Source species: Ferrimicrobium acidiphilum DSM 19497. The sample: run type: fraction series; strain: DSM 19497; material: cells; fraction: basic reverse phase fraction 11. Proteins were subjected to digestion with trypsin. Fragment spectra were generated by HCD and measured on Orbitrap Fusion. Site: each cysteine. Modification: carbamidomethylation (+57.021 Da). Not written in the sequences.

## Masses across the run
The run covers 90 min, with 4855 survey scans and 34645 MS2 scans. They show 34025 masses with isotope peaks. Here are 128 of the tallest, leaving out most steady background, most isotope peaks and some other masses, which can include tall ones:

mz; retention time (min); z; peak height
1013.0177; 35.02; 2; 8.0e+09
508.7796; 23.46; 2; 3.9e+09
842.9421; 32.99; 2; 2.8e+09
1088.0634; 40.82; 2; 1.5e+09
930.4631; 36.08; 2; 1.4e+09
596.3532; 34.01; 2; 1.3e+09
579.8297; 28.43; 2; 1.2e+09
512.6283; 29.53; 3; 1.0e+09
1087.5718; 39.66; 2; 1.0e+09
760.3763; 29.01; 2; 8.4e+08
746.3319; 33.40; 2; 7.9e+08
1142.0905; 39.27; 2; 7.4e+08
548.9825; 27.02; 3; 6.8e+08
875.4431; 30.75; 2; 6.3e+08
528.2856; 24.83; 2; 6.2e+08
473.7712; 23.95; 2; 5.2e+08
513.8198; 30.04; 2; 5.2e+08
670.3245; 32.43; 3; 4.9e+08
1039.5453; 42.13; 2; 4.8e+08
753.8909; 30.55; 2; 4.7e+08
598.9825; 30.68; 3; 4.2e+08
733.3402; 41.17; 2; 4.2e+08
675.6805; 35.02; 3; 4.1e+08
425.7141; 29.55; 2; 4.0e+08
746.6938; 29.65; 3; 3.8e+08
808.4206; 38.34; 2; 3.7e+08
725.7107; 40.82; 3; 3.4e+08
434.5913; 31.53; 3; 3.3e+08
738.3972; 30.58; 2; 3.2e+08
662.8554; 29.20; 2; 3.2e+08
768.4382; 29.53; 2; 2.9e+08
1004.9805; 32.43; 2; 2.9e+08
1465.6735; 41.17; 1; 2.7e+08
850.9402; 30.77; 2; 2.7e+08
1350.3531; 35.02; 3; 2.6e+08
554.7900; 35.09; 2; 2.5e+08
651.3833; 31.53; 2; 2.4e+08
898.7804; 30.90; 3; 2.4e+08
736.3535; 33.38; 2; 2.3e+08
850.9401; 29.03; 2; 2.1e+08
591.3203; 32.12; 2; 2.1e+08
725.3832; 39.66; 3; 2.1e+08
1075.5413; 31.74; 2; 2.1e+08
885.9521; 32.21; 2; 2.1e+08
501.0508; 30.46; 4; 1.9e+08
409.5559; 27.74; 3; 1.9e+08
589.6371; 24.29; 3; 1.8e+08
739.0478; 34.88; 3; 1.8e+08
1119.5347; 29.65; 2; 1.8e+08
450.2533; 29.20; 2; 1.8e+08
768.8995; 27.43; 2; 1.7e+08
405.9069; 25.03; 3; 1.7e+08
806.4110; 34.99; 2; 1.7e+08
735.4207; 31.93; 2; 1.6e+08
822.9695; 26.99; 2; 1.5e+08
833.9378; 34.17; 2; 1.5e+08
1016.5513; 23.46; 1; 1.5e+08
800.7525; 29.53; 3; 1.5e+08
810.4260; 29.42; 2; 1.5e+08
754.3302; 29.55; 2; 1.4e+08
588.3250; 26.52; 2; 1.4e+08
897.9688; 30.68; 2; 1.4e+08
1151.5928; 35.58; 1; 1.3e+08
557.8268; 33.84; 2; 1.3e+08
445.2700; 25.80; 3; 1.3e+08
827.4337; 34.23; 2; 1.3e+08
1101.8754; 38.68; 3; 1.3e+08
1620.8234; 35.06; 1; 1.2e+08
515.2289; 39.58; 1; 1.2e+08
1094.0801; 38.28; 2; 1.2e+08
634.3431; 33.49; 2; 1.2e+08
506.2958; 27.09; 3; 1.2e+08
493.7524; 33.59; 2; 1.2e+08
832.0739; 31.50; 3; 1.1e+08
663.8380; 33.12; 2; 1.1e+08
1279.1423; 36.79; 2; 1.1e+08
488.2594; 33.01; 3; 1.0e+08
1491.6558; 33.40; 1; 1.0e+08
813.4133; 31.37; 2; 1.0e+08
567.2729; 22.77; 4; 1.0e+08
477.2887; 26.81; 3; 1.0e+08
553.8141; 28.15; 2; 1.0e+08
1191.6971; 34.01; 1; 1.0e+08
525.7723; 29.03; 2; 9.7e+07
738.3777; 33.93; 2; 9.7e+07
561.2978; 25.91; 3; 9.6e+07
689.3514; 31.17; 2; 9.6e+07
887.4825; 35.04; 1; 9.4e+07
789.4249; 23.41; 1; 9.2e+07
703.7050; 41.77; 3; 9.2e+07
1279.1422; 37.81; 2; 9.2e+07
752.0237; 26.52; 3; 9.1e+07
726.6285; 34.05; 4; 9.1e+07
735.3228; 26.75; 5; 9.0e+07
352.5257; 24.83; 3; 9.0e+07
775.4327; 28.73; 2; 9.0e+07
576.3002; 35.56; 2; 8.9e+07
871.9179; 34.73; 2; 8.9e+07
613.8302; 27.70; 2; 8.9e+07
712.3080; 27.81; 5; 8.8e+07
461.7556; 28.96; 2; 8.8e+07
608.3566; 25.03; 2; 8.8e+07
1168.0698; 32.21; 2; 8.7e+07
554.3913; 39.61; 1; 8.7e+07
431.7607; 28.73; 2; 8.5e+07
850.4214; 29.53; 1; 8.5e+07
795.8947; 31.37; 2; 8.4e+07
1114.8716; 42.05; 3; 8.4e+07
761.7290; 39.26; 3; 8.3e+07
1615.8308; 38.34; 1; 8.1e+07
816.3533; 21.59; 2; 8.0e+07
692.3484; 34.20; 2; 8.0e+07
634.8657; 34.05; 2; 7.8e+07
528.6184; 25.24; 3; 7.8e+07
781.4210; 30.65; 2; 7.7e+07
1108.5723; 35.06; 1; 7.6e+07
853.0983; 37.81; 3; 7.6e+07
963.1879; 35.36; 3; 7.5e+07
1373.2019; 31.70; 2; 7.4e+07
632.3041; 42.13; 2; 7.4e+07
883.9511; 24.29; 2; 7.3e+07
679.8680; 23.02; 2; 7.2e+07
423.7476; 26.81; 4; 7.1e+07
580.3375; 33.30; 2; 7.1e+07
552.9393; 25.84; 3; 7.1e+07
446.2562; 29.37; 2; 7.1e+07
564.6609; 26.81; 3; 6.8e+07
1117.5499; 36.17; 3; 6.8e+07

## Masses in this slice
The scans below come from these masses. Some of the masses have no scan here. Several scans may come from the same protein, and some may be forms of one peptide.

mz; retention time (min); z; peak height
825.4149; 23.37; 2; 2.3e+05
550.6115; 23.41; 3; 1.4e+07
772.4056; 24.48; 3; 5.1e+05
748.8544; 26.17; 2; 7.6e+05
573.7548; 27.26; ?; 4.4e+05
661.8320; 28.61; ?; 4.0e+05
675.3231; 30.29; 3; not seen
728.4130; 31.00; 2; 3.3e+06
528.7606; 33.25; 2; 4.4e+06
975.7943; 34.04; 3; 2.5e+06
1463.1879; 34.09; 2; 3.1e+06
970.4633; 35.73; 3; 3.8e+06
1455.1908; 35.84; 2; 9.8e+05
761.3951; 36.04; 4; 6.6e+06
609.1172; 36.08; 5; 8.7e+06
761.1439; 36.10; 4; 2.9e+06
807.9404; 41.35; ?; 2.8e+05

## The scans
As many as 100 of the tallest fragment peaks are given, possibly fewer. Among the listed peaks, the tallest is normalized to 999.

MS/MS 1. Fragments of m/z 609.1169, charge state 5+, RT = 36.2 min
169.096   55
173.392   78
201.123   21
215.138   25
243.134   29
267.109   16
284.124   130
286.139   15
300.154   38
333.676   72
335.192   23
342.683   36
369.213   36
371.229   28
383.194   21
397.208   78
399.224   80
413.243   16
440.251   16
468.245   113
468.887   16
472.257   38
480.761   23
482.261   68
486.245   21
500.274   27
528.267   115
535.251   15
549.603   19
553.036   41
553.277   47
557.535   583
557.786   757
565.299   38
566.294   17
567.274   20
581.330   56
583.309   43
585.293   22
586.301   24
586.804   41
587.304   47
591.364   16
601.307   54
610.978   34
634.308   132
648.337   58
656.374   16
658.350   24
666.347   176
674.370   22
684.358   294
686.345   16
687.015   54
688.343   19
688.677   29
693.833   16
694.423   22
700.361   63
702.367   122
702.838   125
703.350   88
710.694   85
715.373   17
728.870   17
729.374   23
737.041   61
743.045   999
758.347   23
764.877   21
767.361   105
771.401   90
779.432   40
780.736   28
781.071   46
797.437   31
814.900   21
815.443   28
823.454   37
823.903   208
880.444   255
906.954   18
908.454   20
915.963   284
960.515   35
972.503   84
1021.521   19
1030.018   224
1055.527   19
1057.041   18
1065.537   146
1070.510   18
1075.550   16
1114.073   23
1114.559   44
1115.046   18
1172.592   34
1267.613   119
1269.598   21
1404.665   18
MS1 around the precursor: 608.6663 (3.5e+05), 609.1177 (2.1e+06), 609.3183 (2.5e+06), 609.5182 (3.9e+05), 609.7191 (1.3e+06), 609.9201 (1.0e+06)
Sequence: LEGVTTTIPADLAILEHPDFHAVEHSTK (high)
Source protein: biotin carboxylase (accA1, A0A0D8FYI1)
What each peak is: 743.05 y20^3+, 684.36 b7-H2O, 915.96 y16^2+, 880.44 y15^2+, 1030.02 y18^2+, 823.90 y14^2+, 1065.54 y19^2+, 634.31 y11^2+, 284.12 int(PAD), 702.84 y12^2+, 702.37 b7, 1267.61 y11, 528.27 y9^2+, 468.25 int(PADLA), 767.36 y13^2+, 771.40 y7, 710.69 y19^3+, 972.50 y17^2+, 399.22 b4, 397.21 int(IPAD), 482.26 b5-H2O, 700.36 y6, 581.33 int(PADLAI), 169.10 int(PA), 687.02 y18^3+, 587.30 y15^3+, 781.07 y21^3+ M+1, 583.31 b6-H2O, 300.15 b3, 472.26 y4, 610.98 y16^3+, 797.44 b8-H2O, 243.13 b2, 815.44 b8, 371.23 a4, 780.74 y21^3+, 500.27 b5, 215.14 a2, 758.35 y13-H2O^2+, 1114.07 y20^2+, 335.19 y3, 674.37 a7, 814.90 y14-H2O^2+, 201.12 int(VT), 908.45 y8, 549.60 y14^3+, 1055.53 y9, 1404.67 y12, 906.95 y16-H2O^2+, 267.11 int(EH), 693.83 y12-H2O^2+, 413.24 int(TTIP), 468.89 y12^3+, 286.14 int(EGV)

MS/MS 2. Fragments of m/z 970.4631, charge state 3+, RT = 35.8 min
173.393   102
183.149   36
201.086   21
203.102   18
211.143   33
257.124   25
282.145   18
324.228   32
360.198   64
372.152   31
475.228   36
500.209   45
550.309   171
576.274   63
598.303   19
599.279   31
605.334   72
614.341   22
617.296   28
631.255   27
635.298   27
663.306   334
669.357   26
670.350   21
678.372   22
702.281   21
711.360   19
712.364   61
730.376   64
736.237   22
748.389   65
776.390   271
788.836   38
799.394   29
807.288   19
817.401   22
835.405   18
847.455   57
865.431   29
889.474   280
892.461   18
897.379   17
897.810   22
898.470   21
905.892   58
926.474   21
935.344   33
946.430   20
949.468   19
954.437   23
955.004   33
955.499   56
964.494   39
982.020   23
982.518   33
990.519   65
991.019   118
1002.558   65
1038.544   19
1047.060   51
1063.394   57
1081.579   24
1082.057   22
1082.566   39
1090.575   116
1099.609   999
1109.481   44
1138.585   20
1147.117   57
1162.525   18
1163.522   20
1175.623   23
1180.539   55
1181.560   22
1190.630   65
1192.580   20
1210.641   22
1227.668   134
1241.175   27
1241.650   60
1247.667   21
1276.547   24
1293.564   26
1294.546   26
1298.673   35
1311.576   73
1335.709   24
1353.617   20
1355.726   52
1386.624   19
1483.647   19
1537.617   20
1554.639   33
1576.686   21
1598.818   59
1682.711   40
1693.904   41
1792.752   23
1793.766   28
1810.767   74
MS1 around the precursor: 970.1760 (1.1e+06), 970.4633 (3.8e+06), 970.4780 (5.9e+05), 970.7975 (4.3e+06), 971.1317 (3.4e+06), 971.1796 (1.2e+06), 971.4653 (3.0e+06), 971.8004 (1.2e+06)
Sequence: FSPTTTLSNCAMN[Deamidated]GAQQPILLSTDQGR (fairly high)
Source protein: Uncharacterized protein (FEAC_24340, A0A0D8FRA0)
What each peak is: 1099.61 y10, 663.31 y6, 889.47 y8, 776.39 y7, 550.31 y10^2+, 1227.67 y11, 1810.77 b17, 1311.58 b12, 605.33 y11-H2O^2+, 748.39 b7, 1002.56 y9, 360.20 y3, 730.38 b7-H2O, 576.27 y5, 1598.82 y15, 1180.54 b11, 1355.73 y12, 1109.48 b10, 1682.71 b16, 1082.57 y10-NH3, 475.23 y4, 183.15 int(PI-CO), 211.14 int(PI), 1554.64 b15, 324.23 int(PIL), 372.15 int(N[Deamidated]GAQ), 865.43 y16^2+, 1793.77 b17-NH3, 617.30 b6-H2O, 635.30 b6, 1294.55 b12-NH3, 669.36 y12-H2O^2+, 1293.56 b12-H2O, 257.12 int(QQ), 1792.75 b17-H2O, 614.34 y11^2+, 1210.64 y11-NH3, 817.40 b8-H2O, 678.37 y12^2+, 1163.52 b11-NH3, 1537.62 b15-NH3, 949.47 b9, 203.10 int(TT), 1162.53 b11-H2O

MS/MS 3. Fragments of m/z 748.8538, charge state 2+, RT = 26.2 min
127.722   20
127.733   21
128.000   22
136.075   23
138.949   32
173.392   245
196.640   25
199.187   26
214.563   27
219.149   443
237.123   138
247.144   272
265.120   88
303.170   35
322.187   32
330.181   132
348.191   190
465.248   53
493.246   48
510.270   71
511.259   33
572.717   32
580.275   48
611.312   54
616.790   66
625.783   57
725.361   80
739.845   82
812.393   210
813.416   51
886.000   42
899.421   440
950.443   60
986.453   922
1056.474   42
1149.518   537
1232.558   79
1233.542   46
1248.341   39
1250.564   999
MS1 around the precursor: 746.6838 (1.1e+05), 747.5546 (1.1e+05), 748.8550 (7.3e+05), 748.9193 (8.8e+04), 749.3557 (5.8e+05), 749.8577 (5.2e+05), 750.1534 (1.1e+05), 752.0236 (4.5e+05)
Sequence: FVTYSSSNTSTFR (high)
Source protein: Uncharacterized protein (FEAC_24340, A0A0D8FRA0)
What each peak is: 1250.56 y11, 986.45 y9, 1149.52 y10, 219.15 a2, 899.42 y8, 247.14 b2, 812.39 y7, 348.19 b3, 237.12 int(TY-CO), 330.18 b3-H2O, 265.12 int(TY), 739.85 parent-H2O^2+, 725.36 y6, 1232.56 y11-H2O, 510.27 y4, 625.78 y11^2+, 611.31 y5, 580.28 b5-H2O, 493.25 b4-H2O, 1233.54 y11-NH3, 1056.47 b10-H2O, 511.26 b4, 322.19 y2, 136.08 imm(Y)

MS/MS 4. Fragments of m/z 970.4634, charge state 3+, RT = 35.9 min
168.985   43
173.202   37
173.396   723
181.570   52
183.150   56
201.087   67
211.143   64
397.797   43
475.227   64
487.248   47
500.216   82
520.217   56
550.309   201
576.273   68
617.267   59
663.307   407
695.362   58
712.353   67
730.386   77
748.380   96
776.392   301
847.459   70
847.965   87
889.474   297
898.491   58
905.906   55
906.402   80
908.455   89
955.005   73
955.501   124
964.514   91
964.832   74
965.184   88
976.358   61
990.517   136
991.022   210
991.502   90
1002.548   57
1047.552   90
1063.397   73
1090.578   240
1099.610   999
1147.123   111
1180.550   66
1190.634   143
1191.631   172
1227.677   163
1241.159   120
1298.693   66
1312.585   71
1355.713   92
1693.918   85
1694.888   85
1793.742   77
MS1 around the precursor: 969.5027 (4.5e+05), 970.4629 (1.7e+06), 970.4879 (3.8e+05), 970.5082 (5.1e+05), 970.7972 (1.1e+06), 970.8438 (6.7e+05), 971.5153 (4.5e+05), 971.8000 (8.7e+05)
The same precursor as scan 2 and at about the same time. The peaks in common include that scan's y6, y7, y8, y9, y10, y10^2+, y11 and y12.
Sequence: FSPTTTLSNCAMN[Deamidated]GAQQPILLSTDQGR (medium); or FSPTTTLSN[Deamidated]CAMNGAQQPILLSTDQGR (very low)
Source protein: Uncharacterized protein (FEAC_24340, A0A0D8FRA0)
What each peak is under the best match: 1099.61 y10, 663.31 y6, 776.39 y7, 889.47 y8, 550.31 y10^2+, 1227.68 y11, 748.38 b7, 1355.71 y12, 730.39 b7-H2O, 1793.74 b17-NH3, 576.27 y5, 211.14 int(PI), 475.23 y4, 1002.55 y9, 183.15 int(PI-CO)

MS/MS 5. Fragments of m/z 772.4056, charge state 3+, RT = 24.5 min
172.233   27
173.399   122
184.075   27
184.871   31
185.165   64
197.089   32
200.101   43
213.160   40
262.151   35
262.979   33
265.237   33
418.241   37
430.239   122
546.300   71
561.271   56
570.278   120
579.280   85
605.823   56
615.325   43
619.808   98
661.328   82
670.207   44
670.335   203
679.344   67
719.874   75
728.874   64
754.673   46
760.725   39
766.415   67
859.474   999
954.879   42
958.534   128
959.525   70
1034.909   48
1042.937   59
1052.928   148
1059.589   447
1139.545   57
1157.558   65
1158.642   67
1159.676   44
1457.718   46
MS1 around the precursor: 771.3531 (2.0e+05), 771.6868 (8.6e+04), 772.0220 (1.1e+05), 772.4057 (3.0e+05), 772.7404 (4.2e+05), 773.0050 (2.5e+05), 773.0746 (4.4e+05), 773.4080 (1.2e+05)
Sequence: AQGGKPSAASGSGTVTVPMQGTVVK (low)
Source protein: biotin carboxylase (accA1, A0A0D8FYI1), if the peptide is right
What each peak is: 859.47 y8, 1059.59 y10, 670.34 b16-H2O^2+, 958.53 y9, 430.24 y8^2+, 570.28 b14-H2O^2+, 619.81 b15-H2O^2+, 579.28 b14^2+, 719.87 b17-H2O^2+, 1158.64 y11, 679.34 b16^2+, 1157.56 b14, 728.87 b17^2+, 1139.55 b14-H2O, 200.10 b2

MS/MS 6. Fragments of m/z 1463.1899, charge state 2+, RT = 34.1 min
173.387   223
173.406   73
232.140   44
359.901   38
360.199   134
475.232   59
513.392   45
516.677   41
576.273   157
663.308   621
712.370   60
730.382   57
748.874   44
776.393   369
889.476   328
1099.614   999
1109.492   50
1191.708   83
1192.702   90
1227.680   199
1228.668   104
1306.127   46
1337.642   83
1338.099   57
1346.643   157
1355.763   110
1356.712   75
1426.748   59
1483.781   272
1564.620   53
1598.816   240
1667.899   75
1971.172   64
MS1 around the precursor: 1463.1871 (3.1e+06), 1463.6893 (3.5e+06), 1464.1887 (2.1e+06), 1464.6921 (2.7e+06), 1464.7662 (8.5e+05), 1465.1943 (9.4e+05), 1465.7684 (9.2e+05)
Compared with scan 2, the neutral mass is about 16.00 Da heavier. The peaks in common include that scan's y4, y5, y6, y7, y8, y10, y11 and y15.
Sequence: FSPTTTLSNCAM[Oxidation]N[Deamidated]GAQQPILLSTDQGR (fairly high)
Source protein: Uncharacterized protein (FEAC_24340, A0A0D8FRA0)
What each peak is: 1099.61 y10, 663.31 y6, 776.39 y7, 889.48 y8, 1483.78 y14, 1598.82 y15, 1227.68 y11, 576.27 y5, 360.20 y3, 1337.64 y25-NH3^2+, 475.23 y4, 1426.75 y13, 730.38 b7-H2O, 1109.49 b10, 232.14 y2

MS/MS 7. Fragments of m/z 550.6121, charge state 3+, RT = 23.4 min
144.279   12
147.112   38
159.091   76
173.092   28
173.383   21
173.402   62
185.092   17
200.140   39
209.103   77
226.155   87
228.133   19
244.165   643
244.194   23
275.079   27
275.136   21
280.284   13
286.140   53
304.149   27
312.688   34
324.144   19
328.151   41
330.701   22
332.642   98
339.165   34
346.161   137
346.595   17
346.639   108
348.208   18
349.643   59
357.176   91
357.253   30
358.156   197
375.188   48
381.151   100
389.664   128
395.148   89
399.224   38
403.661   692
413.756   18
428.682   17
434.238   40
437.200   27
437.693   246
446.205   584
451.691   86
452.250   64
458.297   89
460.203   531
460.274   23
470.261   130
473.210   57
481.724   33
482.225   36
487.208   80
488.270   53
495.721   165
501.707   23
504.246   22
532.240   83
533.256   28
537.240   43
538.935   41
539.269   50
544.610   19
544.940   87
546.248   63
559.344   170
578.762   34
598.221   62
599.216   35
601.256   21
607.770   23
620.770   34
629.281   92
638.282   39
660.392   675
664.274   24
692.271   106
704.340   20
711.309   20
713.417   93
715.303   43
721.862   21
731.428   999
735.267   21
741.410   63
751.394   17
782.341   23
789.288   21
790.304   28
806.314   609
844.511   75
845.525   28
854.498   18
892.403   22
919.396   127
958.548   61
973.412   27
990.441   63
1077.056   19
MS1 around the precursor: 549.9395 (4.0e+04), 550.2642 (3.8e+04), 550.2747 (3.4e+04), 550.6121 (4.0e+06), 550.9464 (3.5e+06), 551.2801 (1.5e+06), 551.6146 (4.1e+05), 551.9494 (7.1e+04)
Sequence: AHHWCNIATTTIPK (high)
Source protein: Uncharacterized protein (FEAC_24340, A0A0D8FRA0)
What each peak is: 731.43 y7, 403.66 b6^2+, 660.39 y6, 244.17 y2, 806.31 b6, 460.20 b7^2+, 559.34 y5, 495.72 b8^2+, 346.16 b3, 919.40 b7, 346.64 b5^2+, 692.27 b5, 713.42 y7-H2O, 395.15 b6-NH3^2+, 458.30 y4, 226.16 y2-H2O, 544.94 parent-NH3^3+, 451.69 b7-NH3^2+, 532.24 b4, 487.21 b8-NH3^2+, 209.10 b2, 159.09 imm(W), 844.51 y8, 990.44 b8, 546.25 b9^2+, 598.22 int(HWCN), 958.55 y9, 286.14 int(TTT-H2O), 375.19 int(ATTT), 537.24 b9-H2O^2+, 328.15 b3-H2O, 200.14 int(NI-CO), 638.28 b11-H2O^2+, 147.11 y1, 357.25 y3, 173.09 int(AT), 275.08 int(CN), 304.15 int(TTT), 973.41 b8-NH3, 664.27 a5, 330.70 y6^2+, 504.25 a4, 789.29 b6-NH3, 544.61 parent-H2O^3+, 228.13 int(NI), 324.14 int(HW), 413.76 y8-H2O^2+

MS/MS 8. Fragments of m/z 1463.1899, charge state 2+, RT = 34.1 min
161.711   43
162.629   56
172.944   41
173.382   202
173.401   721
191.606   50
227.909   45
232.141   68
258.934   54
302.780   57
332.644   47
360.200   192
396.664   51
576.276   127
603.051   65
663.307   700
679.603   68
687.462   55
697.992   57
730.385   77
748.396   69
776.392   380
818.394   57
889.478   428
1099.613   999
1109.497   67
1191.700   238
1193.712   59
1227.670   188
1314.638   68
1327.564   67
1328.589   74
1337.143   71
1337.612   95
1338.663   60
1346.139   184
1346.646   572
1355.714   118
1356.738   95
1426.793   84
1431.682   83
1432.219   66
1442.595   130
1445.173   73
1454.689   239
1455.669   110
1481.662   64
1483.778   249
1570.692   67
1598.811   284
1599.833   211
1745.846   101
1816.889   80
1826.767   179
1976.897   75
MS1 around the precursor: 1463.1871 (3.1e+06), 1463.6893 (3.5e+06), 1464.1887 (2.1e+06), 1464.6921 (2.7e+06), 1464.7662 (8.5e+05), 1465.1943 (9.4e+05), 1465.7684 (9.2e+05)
The same precursor as scan 6 and at about the same time. Recurring here: that scan's y5, y6, y7, y8, y10, y11, y14 and y15.
Sequence: FSPTTTLSNCAM[Oxidation]N[Deamidated]GAQQPILLSTDQGR (high)
Source protein: Uncharacterized protein (FEAC_24340, A0A0D8FRA0)
What each peak is: 1099.61 y10, 663.31 y6, 1346.65 y25^2+ M+1, 889.48 y8, 776.39 y7, 1598.81 y15, 1483.78 y14, 1454.69 parent-NH3^2+, 360.20 y3, 1227.67 y11, 1346.14 y25^2+, 1826.77 b17, 1442.60 b13, 576.28 y5, 1355.71 y12, 1745.85 y16, 1337.61 y25-NH3^2+, 1816.89 y17, 730.39 b7-H2O, 1976.90 y18, 1337.14 y25-H2O^2+, 748.40 b7, 232.14 y2, 1109.50 b10, 1327.56 b12

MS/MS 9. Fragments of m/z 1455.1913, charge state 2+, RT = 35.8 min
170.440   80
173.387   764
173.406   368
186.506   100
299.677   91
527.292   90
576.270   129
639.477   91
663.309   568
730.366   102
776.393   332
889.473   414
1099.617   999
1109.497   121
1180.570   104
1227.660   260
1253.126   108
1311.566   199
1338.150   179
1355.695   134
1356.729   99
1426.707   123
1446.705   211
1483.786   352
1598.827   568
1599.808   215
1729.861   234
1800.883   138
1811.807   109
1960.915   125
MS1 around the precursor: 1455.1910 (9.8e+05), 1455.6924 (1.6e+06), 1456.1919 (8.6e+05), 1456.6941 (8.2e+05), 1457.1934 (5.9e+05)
The same neutral mass as scan 2, at another charge and at about the same time. The peaks in common include that scan's b12, y5, y6, y7, y8, y10, y11 and y15.
Sequence: FSPTTTLSNCAMN[Deamidated]GAQQPILLSTDQGR (fairly high)
Source protein: Uncharacterized protein (FEAC_24340, A0A0D8FRA0)
What each peak is: 1099.62 y10, 663.31 y6, 1598.83 y15, 889.47 y8, 1483.79 y14, 776.39 y7, 1227.66 y11, 1729.86 y16, 1446.71 parent-NH3^2+, 1311.57 b12, 1338.15 y25^2+, 1800.88 y17, 576.27 y5, 1960.92 y18, 1109.50 b10, 730.37 b7-H2O

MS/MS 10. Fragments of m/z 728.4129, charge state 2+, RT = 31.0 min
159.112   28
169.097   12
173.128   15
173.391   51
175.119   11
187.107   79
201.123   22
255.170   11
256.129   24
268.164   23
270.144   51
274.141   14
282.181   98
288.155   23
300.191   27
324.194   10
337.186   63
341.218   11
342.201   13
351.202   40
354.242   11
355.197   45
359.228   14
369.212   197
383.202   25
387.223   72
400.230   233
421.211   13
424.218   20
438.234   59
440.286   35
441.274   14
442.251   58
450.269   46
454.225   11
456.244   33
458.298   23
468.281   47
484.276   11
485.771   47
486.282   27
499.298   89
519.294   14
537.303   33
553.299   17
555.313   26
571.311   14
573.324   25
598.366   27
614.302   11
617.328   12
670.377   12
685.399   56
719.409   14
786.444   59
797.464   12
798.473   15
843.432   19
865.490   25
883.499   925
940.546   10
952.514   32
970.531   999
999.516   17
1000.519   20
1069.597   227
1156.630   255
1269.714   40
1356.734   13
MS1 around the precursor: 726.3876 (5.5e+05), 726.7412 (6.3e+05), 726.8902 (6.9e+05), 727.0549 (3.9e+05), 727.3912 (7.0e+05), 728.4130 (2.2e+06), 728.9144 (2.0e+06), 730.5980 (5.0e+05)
Sequence: VSLSVSPTSVVPGAR (high)
Source protein: Uncharacterized protein (FEAC_24340, A0A0D8FRA0)
What each peak is: 970.53 y10, 883.50 y9, 1156.63 y12, 400.23 y4, 1069.60 y11, 369.21 b4-H2O, 282.18 b3-H2O, 499.30 y5, 187.11 b2, 387.22 b4, 786.44 y8, 442.25 y9^2+, 685.40 y7, 270.14 int(SLS-H2O), 485.77 y10^2+, 468.28 b5-H2O, 1269.71 y13, 952.51 y10-H2O, 159.11 a2, 300.19 b3, 598.37 y6, 555.31 b6-H2O, 865.49 y9-H2O, 383.20 y4-NH3, 573.32 b6, 256.13 int(SVS-H2O), 288.16 int(SLS), 201.12 int(SL), 173.13 int(SL-CO), 274.14 int(SVS), 719.41 parent-H2O^2+, 359.23 a4, 1356.73 y14, 169.10 b2-H2O, 670.38 b7, 175.12 y1, 484.28 int(PTSVV)

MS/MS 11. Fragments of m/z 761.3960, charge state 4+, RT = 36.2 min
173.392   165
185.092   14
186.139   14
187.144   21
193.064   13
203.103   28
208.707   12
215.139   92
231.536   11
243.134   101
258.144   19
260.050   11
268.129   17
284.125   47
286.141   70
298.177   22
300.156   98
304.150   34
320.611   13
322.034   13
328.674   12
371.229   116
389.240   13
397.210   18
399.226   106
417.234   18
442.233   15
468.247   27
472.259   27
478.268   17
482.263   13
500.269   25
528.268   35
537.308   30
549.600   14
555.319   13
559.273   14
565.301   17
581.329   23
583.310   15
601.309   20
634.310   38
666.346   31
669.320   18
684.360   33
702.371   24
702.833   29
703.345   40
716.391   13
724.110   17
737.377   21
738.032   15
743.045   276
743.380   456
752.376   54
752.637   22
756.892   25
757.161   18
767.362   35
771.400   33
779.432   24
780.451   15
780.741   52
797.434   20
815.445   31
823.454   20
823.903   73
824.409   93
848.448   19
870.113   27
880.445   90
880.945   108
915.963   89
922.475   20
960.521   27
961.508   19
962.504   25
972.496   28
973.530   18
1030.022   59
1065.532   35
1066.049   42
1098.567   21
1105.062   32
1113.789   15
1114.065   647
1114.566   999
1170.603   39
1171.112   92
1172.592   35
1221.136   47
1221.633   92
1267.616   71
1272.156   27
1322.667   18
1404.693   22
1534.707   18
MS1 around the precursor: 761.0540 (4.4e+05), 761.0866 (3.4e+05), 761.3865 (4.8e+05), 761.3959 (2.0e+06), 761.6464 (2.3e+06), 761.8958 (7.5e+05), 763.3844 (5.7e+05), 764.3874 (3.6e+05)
Sequence: LEGVTTTIPADLAILEHPDFHAVEHSTK with an M+1 precursor (high)
Source protein: biotin carboxylase (accA1, A0A0D8FYI1)
What each peak is: 1114.57 y20^2+ M+1, 1114.07 y20^2+, 743.38 y20^3+ M+1, 743.05 y20^3+, 371.23 a4, 880.95 y15^2+ M+1, 399.23 b4, 243.13 b2, 300.16 b3, 824.41 y14^2+ M+1, 1171.11 y21^2+ M+1, 215.14 a2, 1221.63 b23^2+ M+1, 880.45 y15^2+, 915.96 y16^2+, 823.90 y14^2+, 1267.62 y11, 286.14 int(EGV), 1030.02 y18^2+, 780.74 y21^3+, 284.13 int(PAD), 1221.14 b23^2+, 1170.60 y21^2+, 634.31 y11^2+, 528.27 y9^2+, 1065.53 y19^2+, 767.36 y13^2+, 304.15 int(TTT), 684.36 b7-H2O, 771.40 y7, 1105.06 y20-H2O^2+, 815.45 b8, 702.83 y12^2+, 972.50 y17^2+, 203.10 int(TT), 468.25 int(PADLA), 472.26 y4, 756.89 parent-NH3^4+, 500.27 b5, 702.37 b7, 581.33 int(PADLAI), 1404.69 y12, 1098.57 b11, 797.43 b8-H2O, 601.31 b6, 258.14 int(GVT), 417.23 int(TTTI), 397.21 int(IPAD), 268.13 int(EGV-H2O), 583.31 b6-H2O, 549.60 y14^3+, 185.09 int(TT-H2O), 482.26 b5-H2O

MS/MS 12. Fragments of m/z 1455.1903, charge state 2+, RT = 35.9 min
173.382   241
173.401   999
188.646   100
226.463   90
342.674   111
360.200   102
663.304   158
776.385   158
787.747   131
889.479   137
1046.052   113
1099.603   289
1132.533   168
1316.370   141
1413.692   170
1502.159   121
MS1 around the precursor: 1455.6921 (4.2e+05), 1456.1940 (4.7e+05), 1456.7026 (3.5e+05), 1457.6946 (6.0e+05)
Sequence: FSPTTTLSNCAMN[Deamidated]GAQQPILLSTDQGR (low); or FSPTTTLSN[Deamidated]CAMNGAQQPILLSTDQGR (very low)
Source protein: Uncharacterized protein (FEAC_24340, A0A0D8FRA0), if the peptide is right
What each peak is under the best match: 1099.60 y10, 776.39 y7, 663.30 y6, 889.48 y8, 360.20 y3

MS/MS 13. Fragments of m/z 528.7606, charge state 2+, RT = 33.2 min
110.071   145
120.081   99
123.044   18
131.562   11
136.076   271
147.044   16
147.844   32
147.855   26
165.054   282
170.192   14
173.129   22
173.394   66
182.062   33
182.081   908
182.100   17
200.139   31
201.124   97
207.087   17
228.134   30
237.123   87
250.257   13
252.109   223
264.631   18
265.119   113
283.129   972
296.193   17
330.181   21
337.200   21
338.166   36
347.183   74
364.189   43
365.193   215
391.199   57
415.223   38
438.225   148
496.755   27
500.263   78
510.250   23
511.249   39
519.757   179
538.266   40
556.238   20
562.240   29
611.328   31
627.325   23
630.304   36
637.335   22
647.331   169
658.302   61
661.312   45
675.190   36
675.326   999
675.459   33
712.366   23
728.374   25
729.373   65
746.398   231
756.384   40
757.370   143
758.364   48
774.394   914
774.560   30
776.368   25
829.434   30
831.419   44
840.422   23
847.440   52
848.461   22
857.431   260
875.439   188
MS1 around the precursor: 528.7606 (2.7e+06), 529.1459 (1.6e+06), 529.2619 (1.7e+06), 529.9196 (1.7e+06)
Sequence: HNLYFVTY (high)
Source protein: Uncharacterized protein (FEAC_24340, A0A0D8FRA0)
What each peak is: 675.33 b5, 283.13 y2, 774.39 b6, 182.08 y1, 136.08 imm(Y), 857.43 b7-H2O, 746.40 a6, 252.11 b2, 365.19 b3, 875.44 b7, 519.76 parent-H2O^2+, 647.33 a5, 438.23 b7^2+, 110.07 imm(H), 757.37 b6-NH3, 265.12 y2-H2O, 120.08 imm(F), 201.12 int(VT), 347.18 b3-H2O, 658.30 b5-NH3, 391.20 int(NLY), 847.44 a7, 364.19 y3-H2O, 756.38 b6-H2O, 538.27 int(NLYF), 338.17 b5^2+, 200.14 int(NL-CO), 228.13 int(NL), 510.25 b4-H2O, 173.13 int(VT-CO), 337.20 a3, 264.63 b4^2+

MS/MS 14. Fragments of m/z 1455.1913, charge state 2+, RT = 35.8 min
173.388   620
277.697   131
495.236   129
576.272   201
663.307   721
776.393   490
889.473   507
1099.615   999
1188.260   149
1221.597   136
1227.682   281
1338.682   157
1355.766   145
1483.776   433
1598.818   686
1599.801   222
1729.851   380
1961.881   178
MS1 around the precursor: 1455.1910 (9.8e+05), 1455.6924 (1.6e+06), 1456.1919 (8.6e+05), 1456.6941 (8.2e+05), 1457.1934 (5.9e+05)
Same precursor as scan 9 and at about the same time. Recurring here: scan 9's y6, y7, y8, y10, y11, y14, y15 and y16.
Sequence: FSPTTTLSNCAMN[Deamidated]GAQQPILLSTDQGR (fairly high)
Source protein: Uncharacterized protein (FEAC_24340, A0A0D8FRA0)
What each peak is: 1099.62 y10, 663.31 y6, 1598.82 y15, 889.47 y8, 776.39 y7, 1483.78 y14, 1729.85 y16, 1227.68 y11, 576.27 y5, 1338.68 y12-NH3

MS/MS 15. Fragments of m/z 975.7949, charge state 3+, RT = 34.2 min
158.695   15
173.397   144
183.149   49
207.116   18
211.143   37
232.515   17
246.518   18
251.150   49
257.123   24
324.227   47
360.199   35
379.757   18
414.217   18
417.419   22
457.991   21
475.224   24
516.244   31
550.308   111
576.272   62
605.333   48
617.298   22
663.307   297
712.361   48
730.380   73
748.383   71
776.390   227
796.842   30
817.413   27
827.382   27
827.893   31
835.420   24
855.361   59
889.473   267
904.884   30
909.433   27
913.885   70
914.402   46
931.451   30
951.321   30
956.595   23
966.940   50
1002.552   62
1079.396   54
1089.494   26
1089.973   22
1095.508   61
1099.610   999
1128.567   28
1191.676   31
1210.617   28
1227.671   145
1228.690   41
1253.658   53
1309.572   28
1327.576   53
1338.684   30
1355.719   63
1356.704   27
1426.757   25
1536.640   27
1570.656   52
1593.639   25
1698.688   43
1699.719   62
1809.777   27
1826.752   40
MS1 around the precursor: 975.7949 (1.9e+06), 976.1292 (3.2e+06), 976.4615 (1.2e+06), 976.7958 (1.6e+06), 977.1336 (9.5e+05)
The same neutral mass as scan 6, in a different charge state and at about the same time. Recurring here: that scan's y4, y5, y6, y7, y8, y10, y11 and y13.
Sequence: FSPTTTLSNCAM[Oxidation]N[Deamidated]GAQQPILLSTDQGR (fairly high)
Source protein: Uncharacterized protein (FEAC_24340, A0A0D8FRA0)
What each peak is: 1099.61 y10, 663.31 y6, 889.47 y8, 776.39 y7, 1227.67 y11, 550.31 y10^2+, 730.38 b7-H2O, 748.38 b7, 1355.72 y12, 576.27 y5, 1002.55 y9, 1327.58 b12, 1570.66 b15, 183.15 int(PI-CO), 605.33 y11-H2O^2+, 324.23 int(PIL), 1698.69 b16, 1826.75 b17, 211.14 int(PI), 360.20 y3, 516.24 b5-H2O, 1338.68 y12-NH3, 931.45 b9-H2O, 1309.57 b12-H2O, 817.41 b8-H2O, 1089.49 y20^2+, 1426.76 y13, 475.22 y4, 257.12 int(QQ), 835.42 b8, 617.30 b6-H2O, 207.12 a2

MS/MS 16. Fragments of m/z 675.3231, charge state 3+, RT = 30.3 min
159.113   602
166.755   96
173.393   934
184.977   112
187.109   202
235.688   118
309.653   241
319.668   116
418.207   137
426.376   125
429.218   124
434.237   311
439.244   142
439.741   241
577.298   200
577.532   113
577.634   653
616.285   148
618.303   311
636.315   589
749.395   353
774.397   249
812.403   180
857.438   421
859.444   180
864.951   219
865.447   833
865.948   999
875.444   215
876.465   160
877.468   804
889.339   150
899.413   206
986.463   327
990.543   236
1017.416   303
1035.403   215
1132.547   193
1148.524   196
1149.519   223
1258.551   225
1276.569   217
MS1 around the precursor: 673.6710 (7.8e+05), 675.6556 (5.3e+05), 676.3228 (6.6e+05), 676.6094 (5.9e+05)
Relative to scan 3, the neutral mass is about 527.25 Da heavier. The peaks in common include that scan's y7, y8, y9 and y10. Moved by the same mass: that scan's b2 to 774.40 (b6 here), b3 to 875.44 (b7 here).
Sequence: HNLYFVTYSSSNTSTFR (fairly high)
Source protein: Uncharacterized protein (FEAC_24340, A0A0D8FRA0)
What each peak is: 857.44 b7-H2O, 986.46 y9, 774.40 b6, 1149.52 y10, 875.44 b7, 899.41 y8, 812.40 y7, 429.22 b7-H2O^2+

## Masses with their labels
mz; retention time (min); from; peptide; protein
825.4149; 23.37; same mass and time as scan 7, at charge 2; AHHWCNIATTTIPK; Uncharacterized protein (A0A0D8FRA0)
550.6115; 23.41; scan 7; AHHWCNIATTTIPK; Uncharacterized protein (A0A0D8FRA0)
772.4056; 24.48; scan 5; AQGGKPSAASGSGTVTVPMQGTVVK (uncertain); accA1, if the peptide is right
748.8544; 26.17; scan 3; FVTYSSSNTSTFR; Uncharacterized protein (A0A0D8FRA0)
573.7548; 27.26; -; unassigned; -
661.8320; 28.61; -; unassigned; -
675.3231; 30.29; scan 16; HNLYFVTYSSSNTSTFR; Uncharacterized protein (A0A0D8FRA0)
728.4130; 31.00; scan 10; VSLSVSPTSVVPGAR; Uncharacterized protein (A0A0D8FRA0)
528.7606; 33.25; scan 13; HNLYFVTY; Uncharacterized protein (A0A0D8FRA0)
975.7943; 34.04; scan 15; FSPTTTLSNCAM[Oxidation]N[Deamidated]GAQQPILLSTDQGR; Uncharacterized protein (A0A0D8FRA0)
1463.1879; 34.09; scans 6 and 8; FSPTTTLSNCAM[Oxidation]N[Deamidated]GAQQPILLSTDQGR; Uncharacterized protein (A0A0D8FRA0)
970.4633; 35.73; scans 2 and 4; FSPTTTLSNCAMN[Deamidated]GAQQPILLSTDQGR; Uncharacterized protein (A0A0D8FRA0)
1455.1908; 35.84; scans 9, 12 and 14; FSPTTTLSNCAMN[Deamidated]GAQQPILLSTDQGR; Uncharacterized protein (A0A0D8FRA0)
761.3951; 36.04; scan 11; LEGVTTTIPADLAILEHPDFHAVEHSTK with an M+1 precursor; accA1
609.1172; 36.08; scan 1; LEGVTTTIPADLAILEHPDFHAVEHSTK; accA1
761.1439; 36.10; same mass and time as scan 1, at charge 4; LEGVTTTIPADLAILEHPDFHAVEHSTK; accA1
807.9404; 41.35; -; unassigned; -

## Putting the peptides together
- Scans 2, 3, 4, 6, 7, 8, 9, 10, 13, 14, 15 and 16: 6 peptides of Uncharacterized protein (FEAC_24340, A0A0D8FRA0). These scans cover residues 124-138, 506-532, 633-646 and 656-672 of its 683 residues. Scan 12 may belong here too.